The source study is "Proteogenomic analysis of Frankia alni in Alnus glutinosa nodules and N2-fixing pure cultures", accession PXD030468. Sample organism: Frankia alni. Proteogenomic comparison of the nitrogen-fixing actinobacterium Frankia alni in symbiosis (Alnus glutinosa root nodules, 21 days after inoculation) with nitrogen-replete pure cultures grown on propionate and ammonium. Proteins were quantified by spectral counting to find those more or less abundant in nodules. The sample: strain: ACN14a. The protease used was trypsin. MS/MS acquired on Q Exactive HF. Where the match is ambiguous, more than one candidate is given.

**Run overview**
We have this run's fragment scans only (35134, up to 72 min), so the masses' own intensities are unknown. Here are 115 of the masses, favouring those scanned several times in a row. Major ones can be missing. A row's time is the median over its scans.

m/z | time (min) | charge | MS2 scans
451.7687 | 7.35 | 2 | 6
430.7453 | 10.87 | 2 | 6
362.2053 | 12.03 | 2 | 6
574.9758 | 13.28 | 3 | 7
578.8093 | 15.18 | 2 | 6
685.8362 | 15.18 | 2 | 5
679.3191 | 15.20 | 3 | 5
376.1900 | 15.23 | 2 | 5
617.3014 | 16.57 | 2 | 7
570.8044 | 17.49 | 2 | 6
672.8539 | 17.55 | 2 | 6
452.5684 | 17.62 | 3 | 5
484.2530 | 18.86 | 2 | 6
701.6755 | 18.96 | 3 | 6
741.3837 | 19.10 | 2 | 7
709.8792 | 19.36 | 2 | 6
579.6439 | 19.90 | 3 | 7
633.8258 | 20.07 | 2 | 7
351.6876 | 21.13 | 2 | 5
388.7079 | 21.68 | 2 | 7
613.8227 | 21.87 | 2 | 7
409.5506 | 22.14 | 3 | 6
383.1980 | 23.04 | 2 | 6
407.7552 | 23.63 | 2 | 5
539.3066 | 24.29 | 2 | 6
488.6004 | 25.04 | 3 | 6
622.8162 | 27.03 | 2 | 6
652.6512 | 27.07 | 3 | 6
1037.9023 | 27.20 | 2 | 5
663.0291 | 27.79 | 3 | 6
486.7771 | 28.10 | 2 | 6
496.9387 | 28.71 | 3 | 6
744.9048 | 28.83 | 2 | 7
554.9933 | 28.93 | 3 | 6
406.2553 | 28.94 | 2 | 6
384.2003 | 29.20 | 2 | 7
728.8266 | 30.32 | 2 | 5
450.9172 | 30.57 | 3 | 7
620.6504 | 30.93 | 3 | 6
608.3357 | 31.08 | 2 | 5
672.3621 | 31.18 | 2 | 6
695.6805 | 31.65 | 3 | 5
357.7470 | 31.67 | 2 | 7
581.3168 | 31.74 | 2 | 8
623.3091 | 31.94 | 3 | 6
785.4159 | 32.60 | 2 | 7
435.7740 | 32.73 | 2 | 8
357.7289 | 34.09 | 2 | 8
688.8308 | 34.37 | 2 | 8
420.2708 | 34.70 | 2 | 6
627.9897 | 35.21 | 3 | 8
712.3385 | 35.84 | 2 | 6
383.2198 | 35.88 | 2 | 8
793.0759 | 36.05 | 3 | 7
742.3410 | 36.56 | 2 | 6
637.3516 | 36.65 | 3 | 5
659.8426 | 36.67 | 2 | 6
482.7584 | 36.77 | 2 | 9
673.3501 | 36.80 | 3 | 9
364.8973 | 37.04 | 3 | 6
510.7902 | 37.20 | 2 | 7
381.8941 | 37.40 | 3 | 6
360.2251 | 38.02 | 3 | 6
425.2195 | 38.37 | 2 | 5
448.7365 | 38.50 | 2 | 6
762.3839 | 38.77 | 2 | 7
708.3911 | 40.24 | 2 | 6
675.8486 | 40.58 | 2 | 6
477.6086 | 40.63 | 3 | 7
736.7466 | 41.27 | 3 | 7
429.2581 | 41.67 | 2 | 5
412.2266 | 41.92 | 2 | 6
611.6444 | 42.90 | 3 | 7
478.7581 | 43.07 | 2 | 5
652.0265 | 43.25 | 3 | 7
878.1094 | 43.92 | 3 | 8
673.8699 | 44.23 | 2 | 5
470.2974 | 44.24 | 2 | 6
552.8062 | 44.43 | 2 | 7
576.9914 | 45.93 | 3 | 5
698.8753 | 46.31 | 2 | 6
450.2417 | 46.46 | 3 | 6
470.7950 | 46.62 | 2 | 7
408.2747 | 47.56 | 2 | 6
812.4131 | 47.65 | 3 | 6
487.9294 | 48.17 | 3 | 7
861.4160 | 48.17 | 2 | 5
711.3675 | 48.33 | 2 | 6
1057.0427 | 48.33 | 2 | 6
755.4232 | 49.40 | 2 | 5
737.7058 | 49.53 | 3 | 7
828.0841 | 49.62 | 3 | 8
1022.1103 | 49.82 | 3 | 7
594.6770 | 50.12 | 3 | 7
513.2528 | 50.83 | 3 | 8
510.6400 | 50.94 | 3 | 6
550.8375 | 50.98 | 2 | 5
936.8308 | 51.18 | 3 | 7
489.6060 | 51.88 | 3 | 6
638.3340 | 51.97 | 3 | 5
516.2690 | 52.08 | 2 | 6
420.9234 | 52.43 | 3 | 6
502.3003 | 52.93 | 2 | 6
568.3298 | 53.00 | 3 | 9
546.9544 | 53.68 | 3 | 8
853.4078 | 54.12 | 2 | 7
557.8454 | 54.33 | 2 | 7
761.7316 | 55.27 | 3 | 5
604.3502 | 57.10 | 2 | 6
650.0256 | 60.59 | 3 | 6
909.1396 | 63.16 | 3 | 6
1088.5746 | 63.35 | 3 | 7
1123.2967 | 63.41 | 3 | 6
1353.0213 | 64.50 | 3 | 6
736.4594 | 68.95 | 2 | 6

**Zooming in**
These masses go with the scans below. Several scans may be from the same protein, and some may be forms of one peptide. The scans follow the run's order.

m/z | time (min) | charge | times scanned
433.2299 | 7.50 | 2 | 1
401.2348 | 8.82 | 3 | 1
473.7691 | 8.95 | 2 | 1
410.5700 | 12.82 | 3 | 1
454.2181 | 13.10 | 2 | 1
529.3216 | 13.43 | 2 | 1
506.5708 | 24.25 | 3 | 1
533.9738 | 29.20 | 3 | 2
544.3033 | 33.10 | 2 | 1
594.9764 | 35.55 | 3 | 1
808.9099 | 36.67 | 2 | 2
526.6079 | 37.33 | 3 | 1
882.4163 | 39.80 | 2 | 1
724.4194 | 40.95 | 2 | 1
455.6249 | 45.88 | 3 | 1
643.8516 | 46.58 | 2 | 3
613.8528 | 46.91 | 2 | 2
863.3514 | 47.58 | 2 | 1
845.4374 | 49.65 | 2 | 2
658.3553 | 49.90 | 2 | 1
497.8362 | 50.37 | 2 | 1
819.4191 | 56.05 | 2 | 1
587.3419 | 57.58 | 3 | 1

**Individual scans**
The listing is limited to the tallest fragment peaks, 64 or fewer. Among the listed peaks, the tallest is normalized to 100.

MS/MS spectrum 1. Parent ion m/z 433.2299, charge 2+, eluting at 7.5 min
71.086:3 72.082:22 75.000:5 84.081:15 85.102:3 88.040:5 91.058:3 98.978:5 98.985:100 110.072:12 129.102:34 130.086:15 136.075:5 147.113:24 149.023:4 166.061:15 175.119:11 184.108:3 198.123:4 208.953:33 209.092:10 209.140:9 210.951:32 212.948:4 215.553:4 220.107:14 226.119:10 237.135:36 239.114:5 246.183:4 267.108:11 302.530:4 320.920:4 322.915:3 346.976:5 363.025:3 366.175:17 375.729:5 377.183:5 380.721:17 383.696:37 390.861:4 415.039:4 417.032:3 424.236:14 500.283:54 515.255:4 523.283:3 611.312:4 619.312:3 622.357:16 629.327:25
Best candidate: VHEPVER, probability 0.85; none of these, probability 0.15
Peak labels: y1 at 175.119, y4 at 500.283, y5 at 629.327, y6^2+ at 383.696, b2 at 237.135, b3 at 366.175, y5-H2O at 611.312, a2 at 209.140, imm. V at 72.082, imm. H at 110.072

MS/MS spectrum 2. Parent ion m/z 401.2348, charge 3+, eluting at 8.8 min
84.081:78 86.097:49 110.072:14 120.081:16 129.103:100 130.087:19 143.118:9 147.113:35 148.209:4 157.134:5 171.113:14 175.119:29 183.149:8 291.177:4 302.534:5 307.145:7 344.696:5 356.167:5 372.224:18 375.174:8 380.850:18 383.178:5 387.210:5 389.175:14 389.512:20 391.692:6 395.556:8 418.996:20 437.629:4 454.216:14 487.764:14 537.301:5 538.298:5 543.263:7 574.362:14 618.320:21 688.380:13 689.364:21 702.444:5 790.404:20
Best candidate: KVALTAGEREK, probability 0.99
Peak labels: y1 at 147.113, y5 at 618.320, y6 at 689.364, y7 at 790.404, y9^2+ at 487.764, y10^2+ at 537.301, y1-H2O at 129.103, y1-NH3 at 130.087, precursor-NH3^3+ at 395.556, imm. K-NH3 at 84.081, imm. L/I at 86.097

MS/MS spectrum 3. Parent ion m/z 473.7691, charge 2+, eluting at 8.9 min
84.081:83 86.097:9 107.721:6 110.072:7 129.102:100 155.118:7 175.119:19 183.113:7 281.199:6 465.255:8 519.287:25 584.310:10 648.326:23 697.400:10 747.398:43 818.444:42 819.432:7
Best candidate: KAVEGSLSR, probability 0.99
Peak labels: y1 at 175.119, y5 at 519.287, y6 at 648.326, y7 at 747.398, b2-NH3 at 183.113, b3-H2O at 281.199, precursor-NH3^2+ at 465.255, imm. K-NH3 at 84.081, imm. L/I at 86.097

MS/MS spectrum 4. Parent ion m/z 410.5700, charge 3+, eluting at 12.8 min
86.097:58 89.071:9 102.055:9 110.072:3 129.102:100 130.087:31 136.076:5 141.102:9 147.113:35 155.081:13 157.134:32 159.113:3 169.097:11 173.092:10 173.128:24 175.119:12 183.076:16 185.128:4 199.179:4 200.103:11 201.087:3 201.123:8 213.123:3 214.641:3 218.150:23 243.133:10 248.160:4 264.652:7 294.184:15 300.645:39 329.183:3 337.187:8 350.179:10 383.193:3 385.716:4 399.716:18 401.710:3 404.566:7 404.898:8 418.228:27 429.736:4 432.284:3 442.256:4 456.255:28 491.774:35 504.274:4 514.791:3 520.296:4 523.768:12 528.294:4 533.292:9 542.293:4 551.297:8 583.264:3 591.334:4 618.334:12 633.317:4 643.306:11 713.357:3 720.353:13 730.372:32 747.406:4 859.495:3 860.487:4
Best candidate: GRRDDVVLATK, probability 0.99
Peak labels: y1 at 147.113, y2 at 248.160, y4 at 432.284, b4^2+ at 243.133, b5^2+ at 300.645, b6^2+ at 350.179, b7^2+ at 399.716, b8^2+ at 456.255, b9^2+ at 491.774, b10^2+ at 542.293, y1-H2O at 129.102, y1-NH3 at 130.087, b5-NH3 at 583.264, b10-H2O^2+ at 533.292, precursor-H2O^3+ at 404.566, precursor-NH3^3+ at 404.898, imm. L/I at 86.097

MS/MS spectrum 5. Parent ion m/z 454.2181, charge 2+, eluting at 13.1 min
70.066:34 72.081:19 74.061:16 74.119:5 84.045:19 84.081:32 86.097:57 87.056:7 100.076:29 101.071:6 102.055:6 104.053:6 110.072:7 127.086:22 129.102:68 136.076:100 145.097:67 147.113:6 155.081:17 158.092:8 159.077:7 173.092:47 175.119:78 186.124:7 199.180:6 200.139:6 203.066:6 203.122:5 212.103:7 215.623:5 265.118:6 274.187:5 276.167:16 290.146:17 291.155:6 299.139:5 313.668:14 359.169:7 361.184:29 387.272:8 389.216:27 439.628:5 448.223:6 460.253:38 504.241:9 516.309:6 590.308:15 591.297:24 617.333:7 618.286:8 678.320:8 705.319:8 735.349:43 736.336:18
Best candidate: ATGSMVADR, probability 0.99
Peak labels: y1 at 175.119, y2 at 290.146, y3 at 361.184, y4 at 460.253, y5 at 591.297, y6 at 678.320, y7 at 735.349, b2 at 173.092, b7 at 618.286, y1-NH3 at 158.092, y7-H2O^2+ at 359.169, b2-H2O at 155.081, b3-H2O at 212.103, b4-H2O at 299.139, a2 at 145.097, internal-TG at 159.077, imm. V at 72.081, imm. T at 74.061, imm. M at 104.053

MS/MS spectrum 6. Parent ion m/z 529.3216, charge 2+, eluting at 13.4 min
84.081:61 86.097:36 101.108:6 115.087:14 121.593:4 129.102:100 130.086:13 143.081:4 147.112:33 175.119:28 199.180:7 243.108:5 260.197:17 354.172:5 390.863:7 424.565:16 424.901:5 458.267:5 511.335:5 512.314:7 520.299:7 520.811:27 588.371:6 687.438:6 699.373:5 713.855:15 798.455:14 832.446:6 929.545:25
Best candidate: KNQVQTVIK, probability 0.99
Peak labels: y1 at 147.112, y2 at 260.197, y5 at 588.371, y6 at 687.438, y8 at 929.545, b6 at 699.373, b7 at 798.455, y1-H2O at 129.102, y1-NH3 at 130.086, b3-NH3 at 354.172, a1 at 101.108, precursor-NH3^2+ at 520.811, imm. K-NH3 at 84.081, imm. L/I at 86.097

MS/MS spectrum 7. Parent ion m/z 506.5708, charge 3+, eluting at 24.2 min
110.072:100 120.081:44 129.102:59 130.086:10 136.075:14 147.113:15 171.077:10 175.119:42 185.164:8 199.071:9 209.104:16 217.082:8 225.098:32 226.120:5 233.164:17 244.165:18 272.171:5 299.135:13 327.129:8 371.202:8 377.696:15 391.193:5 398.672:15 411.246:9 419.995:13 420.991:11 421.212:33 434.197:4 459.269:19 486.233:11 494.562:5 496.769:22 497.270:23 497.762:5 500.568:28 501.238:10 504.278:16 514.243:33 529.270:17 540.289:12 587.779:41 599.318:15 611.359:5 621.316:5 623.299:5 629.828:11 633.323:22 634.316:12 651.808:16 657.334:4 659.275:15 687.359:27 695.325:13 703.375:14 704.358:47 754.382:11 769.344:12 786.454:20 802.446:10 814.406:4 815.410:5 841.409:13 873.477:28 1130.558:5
Best candidate: QSGAFGEHAELTDR, probability 0.99
Peak labels: y1 at 175.119, y3 at 391.193, y4 at 504.278, y5 at 633.323, y6 at 704.358, y7 at 841.409, y7^2+ at 421.212, y9^2+ at 514.243, y10^2+ at 587.779, y11^2+ at 623.299, y12^2+ at 651.808, y13^2+ at 695.325, b2-NH3 at 199.071, b4-NH3 at 327.129, b7-H2O at 659.275, b8-H2O^2+ at 398.672, precursor-H2O^3+ at 500.568, internal-HA at 209.104, internal-TD at 217.082, imm. H at 110.072, imm. F at 120.081

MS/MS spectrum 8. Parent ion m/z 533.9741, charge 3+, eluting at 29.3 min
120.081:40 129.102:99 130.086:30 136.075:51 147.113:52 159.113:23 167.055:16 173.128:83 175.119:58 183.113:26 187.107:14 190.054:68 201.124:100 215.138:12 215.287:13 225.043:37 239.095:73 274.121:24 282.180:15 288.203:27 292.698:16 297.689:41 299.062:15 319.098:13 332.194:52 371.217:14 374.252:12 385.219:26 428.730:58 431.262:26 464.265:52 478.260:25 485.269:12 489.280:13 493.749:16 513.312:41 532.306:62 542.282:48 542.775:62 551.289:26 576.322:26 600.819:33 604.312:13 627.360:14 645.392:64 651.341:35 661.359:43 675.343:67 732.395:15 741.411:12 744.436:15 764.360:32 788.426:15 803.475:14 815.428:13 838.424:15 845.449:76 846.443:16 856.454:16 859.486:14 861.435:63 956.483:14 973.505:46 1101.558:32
Best candidate: RVEKVEDVLTVGQK, probability 0.99
Peak labels: y1 at 147.113, y3 at 332.194, y4 at 431.262, y5 at 532.306, y6 at 645.392, y8 at 859.486, b3 at 385.219, b4 at 513.312, b6^2+ at 371.217, b7 at 856.454, b7^2+ at 428.730, b8^2+ at 478.260, y1-H2O at 129.102, y1-NH3 at 130.086, b2-NH3^2+ at 120.081, b5-H2O^2+ at 297.689, b10-H2O^2+ at 576.322
Probable co-eluting peptide: LSVTVQQGIADDKAR/3 at m/z 534.29, with y1 at 175.119, b2 at 201.124, y3 at 374.252, y4 at 489.280, y6 at 675.343, y7 at 788.426, y8 at 845.449, y9 at 973.505, y10 at 1101.558

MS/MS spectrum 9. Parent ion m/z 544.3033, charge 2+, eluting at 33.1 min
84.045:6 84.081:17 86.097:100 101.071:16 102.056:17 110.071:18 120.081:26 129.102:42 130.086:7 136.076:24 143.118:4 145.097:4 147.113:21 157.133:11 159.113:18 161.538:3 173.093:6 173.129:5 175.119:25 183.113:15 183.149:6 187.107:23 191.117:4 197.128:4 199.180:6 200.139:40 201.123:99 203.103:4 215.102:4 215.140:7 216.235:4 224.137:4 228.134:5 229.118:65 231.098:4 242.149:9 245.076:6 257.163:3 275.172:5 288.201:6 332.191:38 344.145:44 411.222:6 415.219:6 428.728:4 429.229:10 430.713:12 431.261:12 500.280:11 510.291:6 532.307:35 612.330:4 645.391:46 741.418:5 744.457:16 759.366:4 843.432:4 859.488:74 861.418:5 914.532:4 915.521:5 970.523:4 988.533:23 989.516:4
Compared with scan 8, the neutral mass is about 512.31 Da lighter. Recurring here: that scan's y1, y3, y4, y5, y6 and y8. Shifted by that mass: that scan's b7 to 344.145 (b3 here).
Best candidate: VEDVLTVGQK, probability 0.99
Peak labels: y1 at 147.113, y2 at 275.172, y3 at 332.191, y4 at 431.261, y5 at 532.307, y6 at 645.391, y7 at 744.457, y8 at 859.488, y9 at 988.533, b2 at 229.118, b3 at 344.145, y1-H2O at 129.102, y1-NH3 at 130.086, y2-H2O at 257.163, y9-H2O at 970.523, a2 at 201.123, internal-DV-CO at 187.107, internal-LT-H2O at 197.128, internal-DV at 215.102, internal-LT at 215.140, internal-ED at 245.076, imm. E-H2O at 84.045, imm. K-NH3 at 84.081, imm. L/I at 86.097, imm. Q at 101.071, imm. E at 102.056

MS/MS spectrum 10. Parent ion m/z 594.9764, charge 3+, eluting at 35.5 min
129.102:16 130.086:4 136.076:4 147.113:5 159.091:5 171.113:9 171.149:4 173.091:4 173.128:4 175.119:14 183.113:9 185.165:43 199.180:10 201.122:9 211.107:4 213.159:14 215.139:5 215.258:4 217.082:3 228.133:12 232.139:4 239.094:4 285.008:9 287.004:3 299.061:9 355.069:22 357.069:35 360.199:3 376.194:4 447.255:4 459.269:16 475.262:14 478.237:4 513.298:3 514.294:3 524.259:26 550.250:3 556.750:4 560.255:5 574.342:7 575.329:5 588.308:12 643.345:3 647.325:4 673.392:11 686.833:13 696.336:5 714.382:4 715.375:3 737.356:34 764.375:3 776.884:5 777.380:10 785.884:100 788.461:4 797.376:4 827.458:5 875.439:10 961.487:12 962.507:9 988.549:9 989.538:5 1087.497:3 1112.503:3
Best candidate: VLPTERPDTWEVQGR, probability 0.99
Peak labels: y1 at 175.119, y2 at 232.139, y3 at 360.199, y4 at 459.269, y5 at 588.308, y7 at 875.439, y11^2+ at 686.833, y12^2+ at 737.356, y13^2+ at 785.884, y13^3+ at 524.259, b2 at 213.159, y13-H2O^2+ at 776.884, a2 at 185.165, internal-DT at 217.082, internal-VQ at 228.133, imm. W at 159.091

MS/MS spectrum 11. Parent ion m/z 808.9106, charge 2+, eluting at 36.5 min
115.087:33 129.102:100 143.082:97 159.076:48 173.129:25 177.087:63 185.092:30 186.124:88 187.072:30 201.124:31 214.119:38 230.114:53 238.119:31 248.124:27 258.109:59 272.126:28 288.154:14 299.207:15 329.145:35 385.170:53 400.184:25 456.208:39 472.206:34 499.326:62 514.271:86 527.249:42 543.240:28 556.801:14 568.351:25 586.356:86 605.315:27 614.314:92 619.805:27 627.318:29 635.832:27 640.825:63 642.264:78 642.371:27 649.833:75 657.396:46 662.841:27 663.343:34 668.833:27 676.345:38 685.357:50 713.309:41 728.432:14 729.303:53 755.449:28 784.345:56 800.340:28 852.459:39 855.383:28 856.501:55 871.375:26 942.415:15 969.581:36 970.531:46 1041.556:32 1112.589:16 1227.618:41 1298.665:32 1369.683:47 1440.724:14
Best candidate: GKISLSPSAEAADAAAAS, probability 0.99
Peak labels: y2 at 177.087, y3 at 248.124, b2 at 186.124, b3 at 299.207, b5 at 499.326, b6 at 586.356, b11 at 1041.556, b12 at 1112.589, b12^2+ at 556.801, b13 at 1227.618, b13^2+ at 614.314, b14 at 1298.665, b14^2+ at 649.833, b15 at 1369.683, b15^2+ at 685.357, b16 at 1440.724, y2-H2O at 159.076, y3-H2O at 230.114, b6-H2O at 568.351, b13-H2O^2+ at 605.315, b14-H2O^2+ at 640.825, b15-H2O^2+ at 676.345, internal-AAA at 214.119, internal-AAD at 258.109, internal-SPS at 272.126, internal-SLS at 288.154, internal-AADA at 329.145, internal-PSAE at 385.170, internal-PSAEA at 456.208, internal-PSAEAA at 527.249

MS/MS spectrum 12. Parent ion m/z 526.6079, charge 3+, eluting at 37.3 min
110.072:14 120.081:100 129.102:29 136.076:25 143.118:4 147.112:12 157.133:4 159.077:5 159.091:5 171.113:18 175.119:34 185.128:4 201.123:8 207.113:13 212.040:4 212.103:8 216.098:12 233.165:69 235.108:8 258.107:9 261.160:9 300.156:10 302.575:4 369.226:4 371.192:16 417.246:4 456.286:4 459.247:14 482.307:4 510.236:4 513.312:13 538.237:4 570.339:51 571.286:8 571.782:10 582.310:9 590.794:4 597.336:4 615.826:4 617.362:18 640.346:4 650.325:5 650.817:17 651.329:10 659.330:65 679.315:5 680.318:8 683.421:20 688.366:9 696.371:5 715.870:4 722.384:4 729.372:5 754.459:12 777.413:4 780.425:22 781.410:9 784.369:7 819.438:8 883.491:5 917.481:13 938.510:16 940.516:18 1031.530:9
Best candidate: FISAQNHYSLLER, probability 0.99
Peak labels: y1 at 175.119, y3 at 417.246, y5 at 617.362, y6 at 780.425, y7 at 917.481, y7^2+ at 459.247, y8 at 1031.530, y11^2+ at 659.330, y12^2+ at 715.870, b2 at 261.160, y9-H2O^2+ at 571.286, y9-NH3^2+ at 571.782, y11-H2O^2+ at 650.325, y11-NH3^2+ at 650.817, a2 at 233.165, internal-SA at 159.077, internal-IS at 201.123, imm. H at 110.072, imm. F at 120.081, imm. Y at 136.076

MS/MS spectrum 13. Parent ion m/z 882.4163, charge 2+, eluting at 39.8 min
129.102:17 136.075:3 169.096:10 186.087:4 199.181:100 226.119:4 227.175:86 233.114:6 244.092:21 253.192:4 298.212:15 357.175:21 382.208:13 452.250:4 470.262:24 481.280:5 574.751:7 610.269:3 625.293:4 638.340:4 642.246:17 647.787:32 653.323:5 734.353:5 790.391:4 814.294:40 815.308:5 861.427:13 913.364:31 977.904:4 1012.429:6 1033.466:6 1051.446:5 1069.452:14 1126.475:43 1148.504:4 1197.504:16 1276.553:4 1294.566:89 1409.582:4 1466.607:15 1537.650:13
Best candidate: LLAGDPAGGVVGDHAGDDAG, probability 0.99
Peak labels: y7 at 642.246, y9 at 814.294, y10 at 913.364, y11 at 1012.429, y12 at 1069.452, y13 at 1126.475, y14 at 1197.504, y15 at 1294.566, y15^2+ at 647.787, y16 at 1409.582, y17 at 1466.607, y18 at 1537.650, b2 at 227.175, b3 at 298.212, b5 at 470.262, y3-H2O at 244.092, y12-H2O at 1051.446, y15-H2O at 1276.553, b5-H2O at 452.250, a2 at 199.181, internal-PA at 169.096, internal-AGG at 186.087, internal-PAG at 226.119, internal-LAGD at 357.175, internal-PAGGV at 382.208, internal-PAGGVV at 481.280

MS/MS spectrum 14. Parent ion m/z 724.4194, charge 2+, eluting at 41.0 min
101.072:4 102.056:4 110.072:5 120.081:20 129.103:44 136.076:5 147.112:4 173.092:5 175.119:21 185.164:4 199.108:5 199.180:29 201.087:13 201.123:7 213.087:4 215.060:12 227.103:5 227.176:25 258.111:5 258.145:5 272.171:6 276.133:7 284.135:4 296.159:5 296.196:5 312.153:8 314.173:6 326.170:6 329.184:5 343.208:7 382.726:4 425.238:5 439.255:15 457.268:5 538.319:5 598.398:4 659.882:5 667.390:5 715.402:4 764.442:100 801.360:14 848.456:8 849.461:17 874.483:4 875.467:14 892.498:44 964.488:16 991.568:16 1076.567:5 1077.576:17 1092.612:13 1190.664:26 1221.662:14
Best candidate: ILETVQPPQVAPR, probability 0.99
Peak labels: y1 at 175.119, y2 at 272.171, y3 at 343.208, y6 at 667.390, y7 at 764.442, y7^2+ at 382.726, y8 at 892.498, y9 at 991.568, y10 at 1092.612, y11 at 1221.662, b2 at 227.176, b4 at 457.268, y8-NH3 at 875.467, b4-H2O at 439.255, b5-H2O at 538.319, a2 at 199.180, precursor-H2O^2+ at 715.402, internal-TV at 201.123, internal-TVQ at 329.184, imm. Q at 101.072, imm. E at 102.056

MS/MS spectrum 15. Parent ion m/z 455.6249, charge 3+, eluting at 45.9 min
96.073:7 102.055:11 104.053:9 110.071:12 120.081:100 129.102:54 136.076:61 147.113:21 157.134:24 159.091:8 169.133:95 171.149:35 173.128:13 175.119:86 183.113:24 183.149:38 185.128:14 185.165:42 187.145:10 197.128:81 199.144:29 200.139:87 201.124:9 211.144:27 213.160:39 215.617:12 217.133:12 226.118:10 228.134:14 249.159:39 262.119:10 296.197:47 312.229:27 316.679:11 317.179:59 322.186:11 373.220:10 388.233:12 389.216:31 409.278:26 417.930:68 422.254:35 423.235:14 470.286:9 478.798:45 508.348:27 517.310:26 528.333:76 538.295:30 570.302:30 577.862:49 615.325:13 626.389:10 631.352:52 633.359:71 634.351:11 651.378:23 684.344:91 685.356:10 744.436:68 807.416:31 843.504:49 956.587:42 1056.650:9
Best candidate: LPVVLVINKVDR, probability 0.99
Peak labels: y1 at 175.119, y3 at 389.216, y4 at 517.310, y5 at 631.352, y6 at 744.436, y7 at 843.504, y7^2+ at 422.254, y8 at 956.587, y8^2+ at 478.798, y9^2+ at 528.333, y10^2+ at 577.862, y11^2+ at 626.389, y11^3+ at 417.930, b2 at 211.144, b4 at 409.278, y8-NH3^2+ at 470.286, a2 at 183.149, internal-PVV at 296.197, internal-VVL at 312.229, internal-PVVLV at 508.348

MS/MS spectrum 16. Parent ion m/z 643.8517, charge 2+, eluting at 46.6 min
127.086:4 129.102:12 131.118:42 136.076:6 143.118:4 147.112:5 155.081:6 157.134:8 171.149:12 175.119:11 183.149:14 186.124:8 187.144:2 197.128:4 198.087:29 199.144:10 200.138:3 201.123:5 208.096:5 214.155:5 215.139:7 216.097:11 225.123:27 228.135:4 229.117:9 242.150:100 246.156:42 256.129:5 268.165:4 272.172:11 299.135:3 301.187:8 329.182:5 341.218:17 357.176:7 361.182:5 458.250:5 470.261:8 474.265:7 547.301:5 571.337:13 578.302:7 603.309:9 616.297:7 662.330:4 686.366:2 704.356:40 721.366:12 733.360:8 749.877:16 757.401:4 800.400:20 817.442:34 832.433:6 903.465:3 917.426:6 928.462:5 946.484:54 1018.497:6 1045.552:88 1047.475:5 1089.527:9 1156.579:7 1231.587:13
Best candidate: LQVEITEIDAR, probability 0.99
Peak labels: y1 at 175.119, y2 at 246.156, y3 at 361.182, y4 at 474.265, y5 at 603.309, y6 at 704.356, y7 at 817.442, y8 at 946.484, y9 at 1045.552, b2 at 242.150, b3 at 341.218, b4 at 470.261, y10-NH3 at 1156.579, y10-H2O^2+ at 578.302, b2-NH3 at 225.123, a2 at 214.155, internal-IT-CO at 187.144, internal-IT-H2O at 197.128, internal-QV-CO at 200.138, internal-VE-CO at 201.123, internal-IT at 215.139, internal-QV at 228.135, internal-VE at 229.117, internal-QVE at 357.176
Probable co-eluting peptide: VVADAVADGLMAR/2 at m/z 644.34, with b2 at 199.144, y5 at 547.301, y6 at 662.330, y8 at 832.433, y9 at 903.465, y10 at 1018.497

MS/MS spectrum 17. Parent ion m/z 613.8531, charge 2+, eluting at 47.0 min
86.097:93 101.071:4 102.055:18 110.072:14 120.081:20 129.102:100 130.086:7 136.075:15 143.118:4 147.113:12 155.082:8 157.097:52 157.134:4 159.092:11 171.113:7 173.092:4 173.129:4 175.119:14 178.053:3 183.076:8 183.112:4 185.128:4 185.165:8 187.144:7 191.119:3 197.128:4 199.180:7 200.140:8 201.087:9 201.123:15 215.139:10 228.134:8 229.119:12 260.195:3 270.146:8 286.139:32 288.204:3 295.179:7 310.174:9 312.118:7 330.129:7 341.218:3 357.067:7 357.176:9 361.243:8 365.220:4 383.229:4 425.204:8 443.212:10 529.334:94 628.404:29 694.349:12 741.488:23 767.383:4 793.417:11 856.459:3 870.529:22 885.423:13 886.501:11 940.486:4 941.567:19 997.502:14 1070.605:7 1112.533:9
Best candidate: GVEAELVPATLK, probability 0.99
Peak labels: y1 at 147.113, y2 at 260.195, y3 at 361.243, y5 at 529.334, y6 at 628.404, y7 at 741.488, y8 at 870.529, y9 at 941.567, y10 at 1070.605, b2 at 157.097, b3 at 286.139, b4 at 357.176, y1-NH3 at 130.086, a2 at 129.102, internal-AT-H2O at 155.082, internal-AT at 173.092, internal-EA-H2O at 183.076, internal-TL-CO at 187.144, internal-VP at 197.128, internal-EA at 201.087, internal-VE-CO at 201.123, internal-TL at 215.139, internal-VE at 229.119, internal-PAT at 270.146, internal-EAE-H2O at 312.118, internal-EAE at 330.129, internal-PATL at 383.229, internal-EAEL at 443.212, imm. L/I at 86.097, imm. E at 102.055

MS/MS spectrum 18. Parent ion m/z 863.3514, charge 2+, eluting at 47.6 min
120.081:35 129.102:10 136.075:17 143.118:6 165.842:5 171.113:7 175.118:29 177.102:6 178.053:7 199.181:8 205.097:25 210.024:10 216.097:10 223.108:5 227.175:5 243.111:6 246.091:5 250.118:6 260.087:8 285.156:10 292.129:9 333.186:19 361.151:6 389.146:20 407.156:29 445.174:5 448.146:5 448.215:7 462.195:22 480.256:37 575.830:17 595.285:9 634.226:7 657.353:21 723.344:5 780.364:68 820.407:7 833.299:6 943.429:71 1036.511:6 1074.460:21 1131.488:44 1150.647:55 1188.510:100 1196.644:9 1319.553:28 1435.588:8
Best candidate: FGSDMGGMYGQDFSAR, probability 0.99
Peak labels: y1 at 175.118, y3 at 333.186, y4 at 480.256, y5 at 595.285, y6 at 723.344, y7 at 780.364, y8 at 943.429, y9 at 1074.460, y10 at 1131.488, y11 at 1188.510, y12 at 1319.553, b2 at 205.097, b3 at 292.129, b4 at 407.156, b4-H2O at 389.146, b7-H2O at 634.226, a2 at 177.102, internal-MGG at 246.091, internal-GSD at 260.087, imm. F at 120.081, imm. Y at 136.075

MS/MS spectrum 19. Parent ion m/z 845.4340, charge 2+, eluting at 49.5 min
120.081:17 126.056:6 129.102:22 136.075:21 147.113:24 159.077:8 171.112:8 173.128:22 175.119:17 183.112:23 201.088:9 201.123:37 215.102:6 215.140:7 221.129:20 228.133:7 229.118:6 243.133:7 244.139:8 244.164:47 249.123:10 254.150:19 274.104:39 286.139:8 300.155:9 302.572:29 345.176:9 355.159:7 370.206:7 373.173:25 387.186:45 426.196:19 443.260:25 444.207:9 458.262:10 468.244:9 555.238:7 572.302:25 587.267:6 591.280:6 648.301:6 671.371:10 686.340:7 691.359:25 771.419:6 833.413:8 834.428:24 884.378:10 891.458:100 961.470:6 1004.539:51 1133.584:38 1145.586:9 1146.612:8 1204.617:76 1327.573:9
Best candidate: LSADVAELGYVEAQPK, probability 0.90
Peak labels: y1 at 147.113, y2 at 244.164, y4 at 443.260, y5 at 572.302, y6 at 671.371, y7 at 834.428, y8 at 891.458, y9 at 1004.539, y10 at 1133.584, y11 at 1204.617, b2 at 201.123, b4 at 387.186, b7 at 686.340, y1-H2O at 129.102, b2-H2O at 183.112, b3-H2O at 254.150, b5-H2O at 468.244, a2 at 173.128, internal-SA at 159.077, internal-VA at 171.112, internal-AE at 201.088, internal-DV at 215.102, internal-EL-CO at 215.140, internal-VE at 229.118, internal-EL at 243.133, internal-SAD at 274.104, internal-ADV at 286.139, internal-VAE at 300.155, internal-SADV at 373.173, internal-EAQP at 426.196, imm. Y at 136.075

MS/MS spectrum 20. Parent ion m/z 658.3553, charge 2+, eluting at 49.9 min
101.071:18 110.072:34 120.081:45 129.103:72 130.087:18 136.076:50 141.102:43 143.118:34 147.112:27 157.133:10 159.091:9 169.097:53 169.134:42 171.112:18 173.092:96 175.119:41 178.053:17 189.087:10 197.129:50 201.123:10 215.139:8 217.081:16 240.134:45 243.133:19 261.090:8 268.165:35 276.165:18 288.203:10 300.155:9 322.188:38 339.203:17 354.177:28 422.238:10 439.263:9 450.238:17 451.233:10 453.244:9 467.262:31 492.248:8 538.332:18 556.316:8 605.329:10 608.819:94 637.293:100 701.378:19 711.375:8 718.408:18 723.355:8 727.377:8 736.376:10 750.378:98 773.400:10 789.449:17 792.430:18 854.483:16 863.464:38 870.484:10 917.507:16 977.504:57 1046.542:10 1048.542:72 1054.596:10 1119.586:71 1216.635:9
Best candidate: VPAANLIGEEFR, probability 0.99
Peak labels: y1 at 175.119, y2 at 322.188, y3 at 451.233, y5 at 637.293, y6 at 750.378, y7 at 863.464, y8 at 977.504, y9 at 1048.542, y10 at 1119.586, y11 at 1216.635, y11^2+ at 608.819, b2 at 197.129, b3 at 268.165, b4 at 339.203, b5 at 453.244, a2 at 169.134, internal-PA-CO at 141.102, internal-IG-CO at 143.118, internal-PA at 169.097, internal-IG at 171.112, internal-PAA at 240.134, internal-IGE at 300.155, internal-PAAN at 354.177, internal-PAANL at 467.262, imm. F at 120.081

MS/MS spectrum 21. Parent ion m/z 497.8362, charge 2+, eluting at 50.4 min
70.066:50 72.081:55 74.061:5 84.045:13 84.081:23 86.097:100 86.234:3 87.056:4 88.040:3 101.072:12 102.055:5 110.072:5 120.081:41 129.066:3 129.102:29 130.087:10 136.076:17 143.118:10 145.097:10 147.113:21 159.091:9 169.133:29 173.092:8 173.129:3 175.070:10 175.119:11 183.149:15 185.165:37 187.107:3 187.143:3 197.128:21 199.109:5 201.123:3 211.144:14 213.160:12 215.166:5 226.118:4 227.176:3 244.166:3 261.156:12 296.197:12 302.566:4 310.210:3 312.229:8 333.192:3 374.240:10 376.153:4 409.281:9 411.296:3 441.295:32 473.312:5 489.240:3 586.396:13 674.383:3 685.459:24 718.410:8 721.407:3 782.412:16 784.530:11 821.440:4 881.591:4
Relative to scan 15, the neutral mass is about 370.20 Da lighter. Recurring here: scan 15's b2 and b4. Moved by the same mass: scan 15's y4 to 147.113 (y1 here), y5 to 261.156 (y2 here), y6 to 374.240 (y3 here), y7 to 473.312 (y4 here), y8 to 586.396 (y5 here).
Best candidate: LPVVLVINK, probability 0.99
Peak labels: y1 at 147.113, y2 at 261.156, y3 at 374.240, y4 at 473.312, y5 at 586.396, y6 at 685.459, y7 at 784.530, y8 at 881.591, y8^2+ at 441.295, b2 at 211.144, b3 at 310.210, b4 at 409.281, y1-H2O at 129.102, y1-NH3 at 130.087, a2 at 183.149, internal-PV-CO at 169.133, internal-VL-CO at 185.165, internal-PV at 197.128, internal-VL at 213.160, internal-PVV at 296.197, internal-VVL at 312.229, internal-VVLV at 411.296, imm. P at 70.066, imm. V at 72.081, imm. K-NH3 at 84.081, imm. L/I at 86.097, imm. N at 87.056

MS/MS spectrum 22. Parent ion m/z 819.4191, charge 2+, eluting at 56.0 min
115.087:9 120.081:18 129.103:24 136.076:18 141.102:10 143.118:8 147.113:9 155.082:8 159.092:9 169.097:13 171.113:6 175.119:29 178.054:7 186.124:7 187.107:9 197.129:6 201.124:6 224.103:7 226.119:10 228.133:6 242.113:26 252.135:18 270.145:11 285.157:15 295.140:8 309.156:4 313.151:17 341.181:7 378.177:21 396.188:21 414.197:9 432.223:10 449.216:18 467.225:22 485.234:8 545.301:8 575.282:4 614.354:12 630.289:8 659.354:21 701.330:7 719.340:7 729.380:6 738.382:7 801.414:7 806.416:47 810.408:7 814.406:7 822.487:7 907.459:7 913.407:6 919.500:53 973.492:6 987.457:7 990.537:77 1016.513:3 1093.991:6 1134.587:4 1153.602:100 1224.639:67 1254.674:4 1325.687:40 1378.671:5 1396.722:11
Best candidate: SGPATAYALFNLQER, probability 0.99
Peak labels: y1 at 175.119, y3 at 432.223, y4 at 545.301, y5 at 659.354, y6 at 806.416, y7 at 919.500, y8 at 990.537, y9 at 1153.602, y10 at 1224.639, y11 at 1325.687, y12 at 1396.722, b3 at 242.113, b4 at 313.151, b5 at 414.197, b6 at 485.234, b8 at 719.340, y13-H2O^2+ at 738.382, b3-H2O at 224.103, b4-H2O at 295.140, b5-H2O at 396.188, b6-H2O at 467.225, b7-H2O at 630.289, b8-H2O at 701.330, b9-H2O at 814.406, a4 at 285.157, precursor-H2O^2+ at 810.408, internal-PA-CO at 141.102, internal-GP at 155.082, internal-PA at 169.097, internal-GPA at 226.119, internal-NL at 228.133, internal-PAT-H2O at 252.135, internal-PAT at 270.145, internal-PATA at 341.181, internal-PATAYA at 575.282, imm. F at 120.081, imm. Y at 136.076

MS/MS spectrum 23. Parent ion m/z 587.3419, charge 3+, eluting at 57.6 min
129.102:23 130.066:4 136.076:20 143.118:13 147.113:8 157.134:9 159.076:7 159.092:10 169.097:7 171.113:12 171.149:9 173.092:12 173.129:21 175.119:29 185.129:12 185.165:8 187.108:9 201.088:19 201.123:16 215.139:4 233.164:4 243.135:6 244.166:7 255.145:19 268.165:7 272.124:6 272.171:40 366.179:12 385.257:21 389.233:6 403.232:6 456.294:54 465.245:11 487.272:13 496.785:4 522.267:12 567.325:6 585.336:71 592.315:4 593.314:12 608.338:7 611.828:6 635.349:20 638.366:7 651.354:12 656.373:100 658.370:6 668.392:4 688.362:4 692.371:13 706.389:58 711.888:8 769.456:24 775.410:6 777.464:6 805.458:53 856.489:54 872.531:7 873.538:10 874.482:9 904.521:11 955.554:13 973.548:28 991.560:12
Best candidate: IDHVGIAVVSLAEAIPR, probability 0.99
Peak labels: y1 at 175.119, y2 at 272.171, y3 at 385.257, y4 at 456.294, y5 at 585.336, y6 at 656.373, y7 at 769.456, y8 at 856.489, y9 at 955.554, b3 at 366.179, b4 at 465.245, b5 at 522.267, b6 at 635.349, b7 at 706.389, b8 at 805.458, b8^2+ at 403.232, b9 at 904.521, b10 at 991.560, y2-NH3 at 255.145, y5-H2O at 567.325, y6-H2O at 638.366, b10-H2O at 973.548, b10-H2O^2+ at 487.272, a2 at 201.123, a8 at 777.464, internal-GI-CO at 143.118, internal-IA-CO at 157.134, internal-VS-H2O at 169.097, internal-GI at 171.113, internal-AE-CO at 173.092, internal-IA at 185.129, internal-VS at 187.108, internal-AE at 201.088, internal-AEA at 272.124

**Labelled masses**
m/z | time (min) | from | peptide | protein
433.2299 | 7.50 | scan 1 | VHEPVER | typA
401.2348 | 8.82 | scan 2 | KVALTAGEREK | typA
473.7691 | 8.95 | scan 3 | KAVEGSLSR | Oxidoreductase (Q0RS45)
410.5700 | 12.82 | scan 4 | GRRDDVVLATK | Oxidoreductase (Q0RS45)
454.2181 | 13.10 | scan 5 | ATGSMVADR | typA
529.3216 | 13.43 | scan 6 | KNQVQTVIK | infC
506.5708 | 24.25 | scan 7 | QSGAFGEHAELTDR | typA
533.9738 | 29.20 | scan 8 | RVEKVEDVLTVGQK | pnp
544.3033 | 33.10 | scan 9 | VEDVLTVGQK | pnp
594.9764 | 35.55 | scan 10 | VLPTERPDTWEVQGR | typA
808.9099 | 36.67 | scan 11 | GKISLSPSAEAADAAAAS | pnp
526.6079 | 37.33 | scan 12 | FISAQNHYSLLER | Oxidoreductase (Q0RS45)
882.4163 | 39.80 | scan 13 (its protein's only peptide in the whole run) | LLAGDPAGGVVGDHAGDDAG | Thiamine-binding protein domain-containing protein (Q0RDD9) (rests on one peptide)
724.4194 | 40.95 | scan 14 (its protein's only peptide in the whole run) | ILETVQPPQVAPR | Probable transcriptional regulatory protein (Q0RNS8) (rests on one peptide)
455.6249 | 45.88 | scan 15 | LPVVLVINKVDR | typA
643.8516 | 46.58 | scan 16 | LQVEITEIDAR | pnp
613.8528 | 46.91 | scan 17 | GVEAELVPATLK | Oxidoreductase (Q0RS45)
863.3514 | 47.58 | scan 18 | FGSDMGGMYGQDFSAR | Oxidoreductase (Q0RS45)
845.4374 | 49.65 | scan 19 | LSADVAELGYVEAQPK | infC
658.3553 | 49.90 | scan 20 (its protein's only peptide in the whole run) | VPAANLIGEEFR | Acyl-CoA dehydrogenase, long-chain specific (LCAD) (Q0RN78) (rests on one peptide)
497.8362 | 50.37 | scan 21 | LPVVLVINK | typA
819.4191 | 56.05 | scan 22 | SGPATAYALFNLQER | typA
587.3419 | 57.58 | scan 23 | IDHVGIAVVSLAEAIPR | VOC domain-containing protein (Q0RHV6)

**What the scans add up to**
- Scans 1, 2, 5, 7, 10, 15, 21 and 22: 8 peptides of Large ribosomal subunit assembly factor BipA (typA, Q0RCR8). These scans cover residues 30-43, 123-134, 354-368, 403-409, 490-513 and 595-605 of its 611 residues.
- Scans 3, 4, 12, 17 and 18: 5 peptides of Oxidoreductase (FRAAL0954, Q0RS45). These scans cover residues 93-119, 127-135 and 199-223 of its 342 residues.
- Scans 6 and 19: 2 peptides of Translation initiation factor IF-3 (infC, Q0RF98). These scans cover residues 42-50 and 104-119 of its 147 residues.
- Scans 8, 9, 11 and 16: 4 peptides of Polyribonucleotide nucleotidyltransferase (pnp, Q0RDT1). These scans cover residues 687-729 of its 729 residues.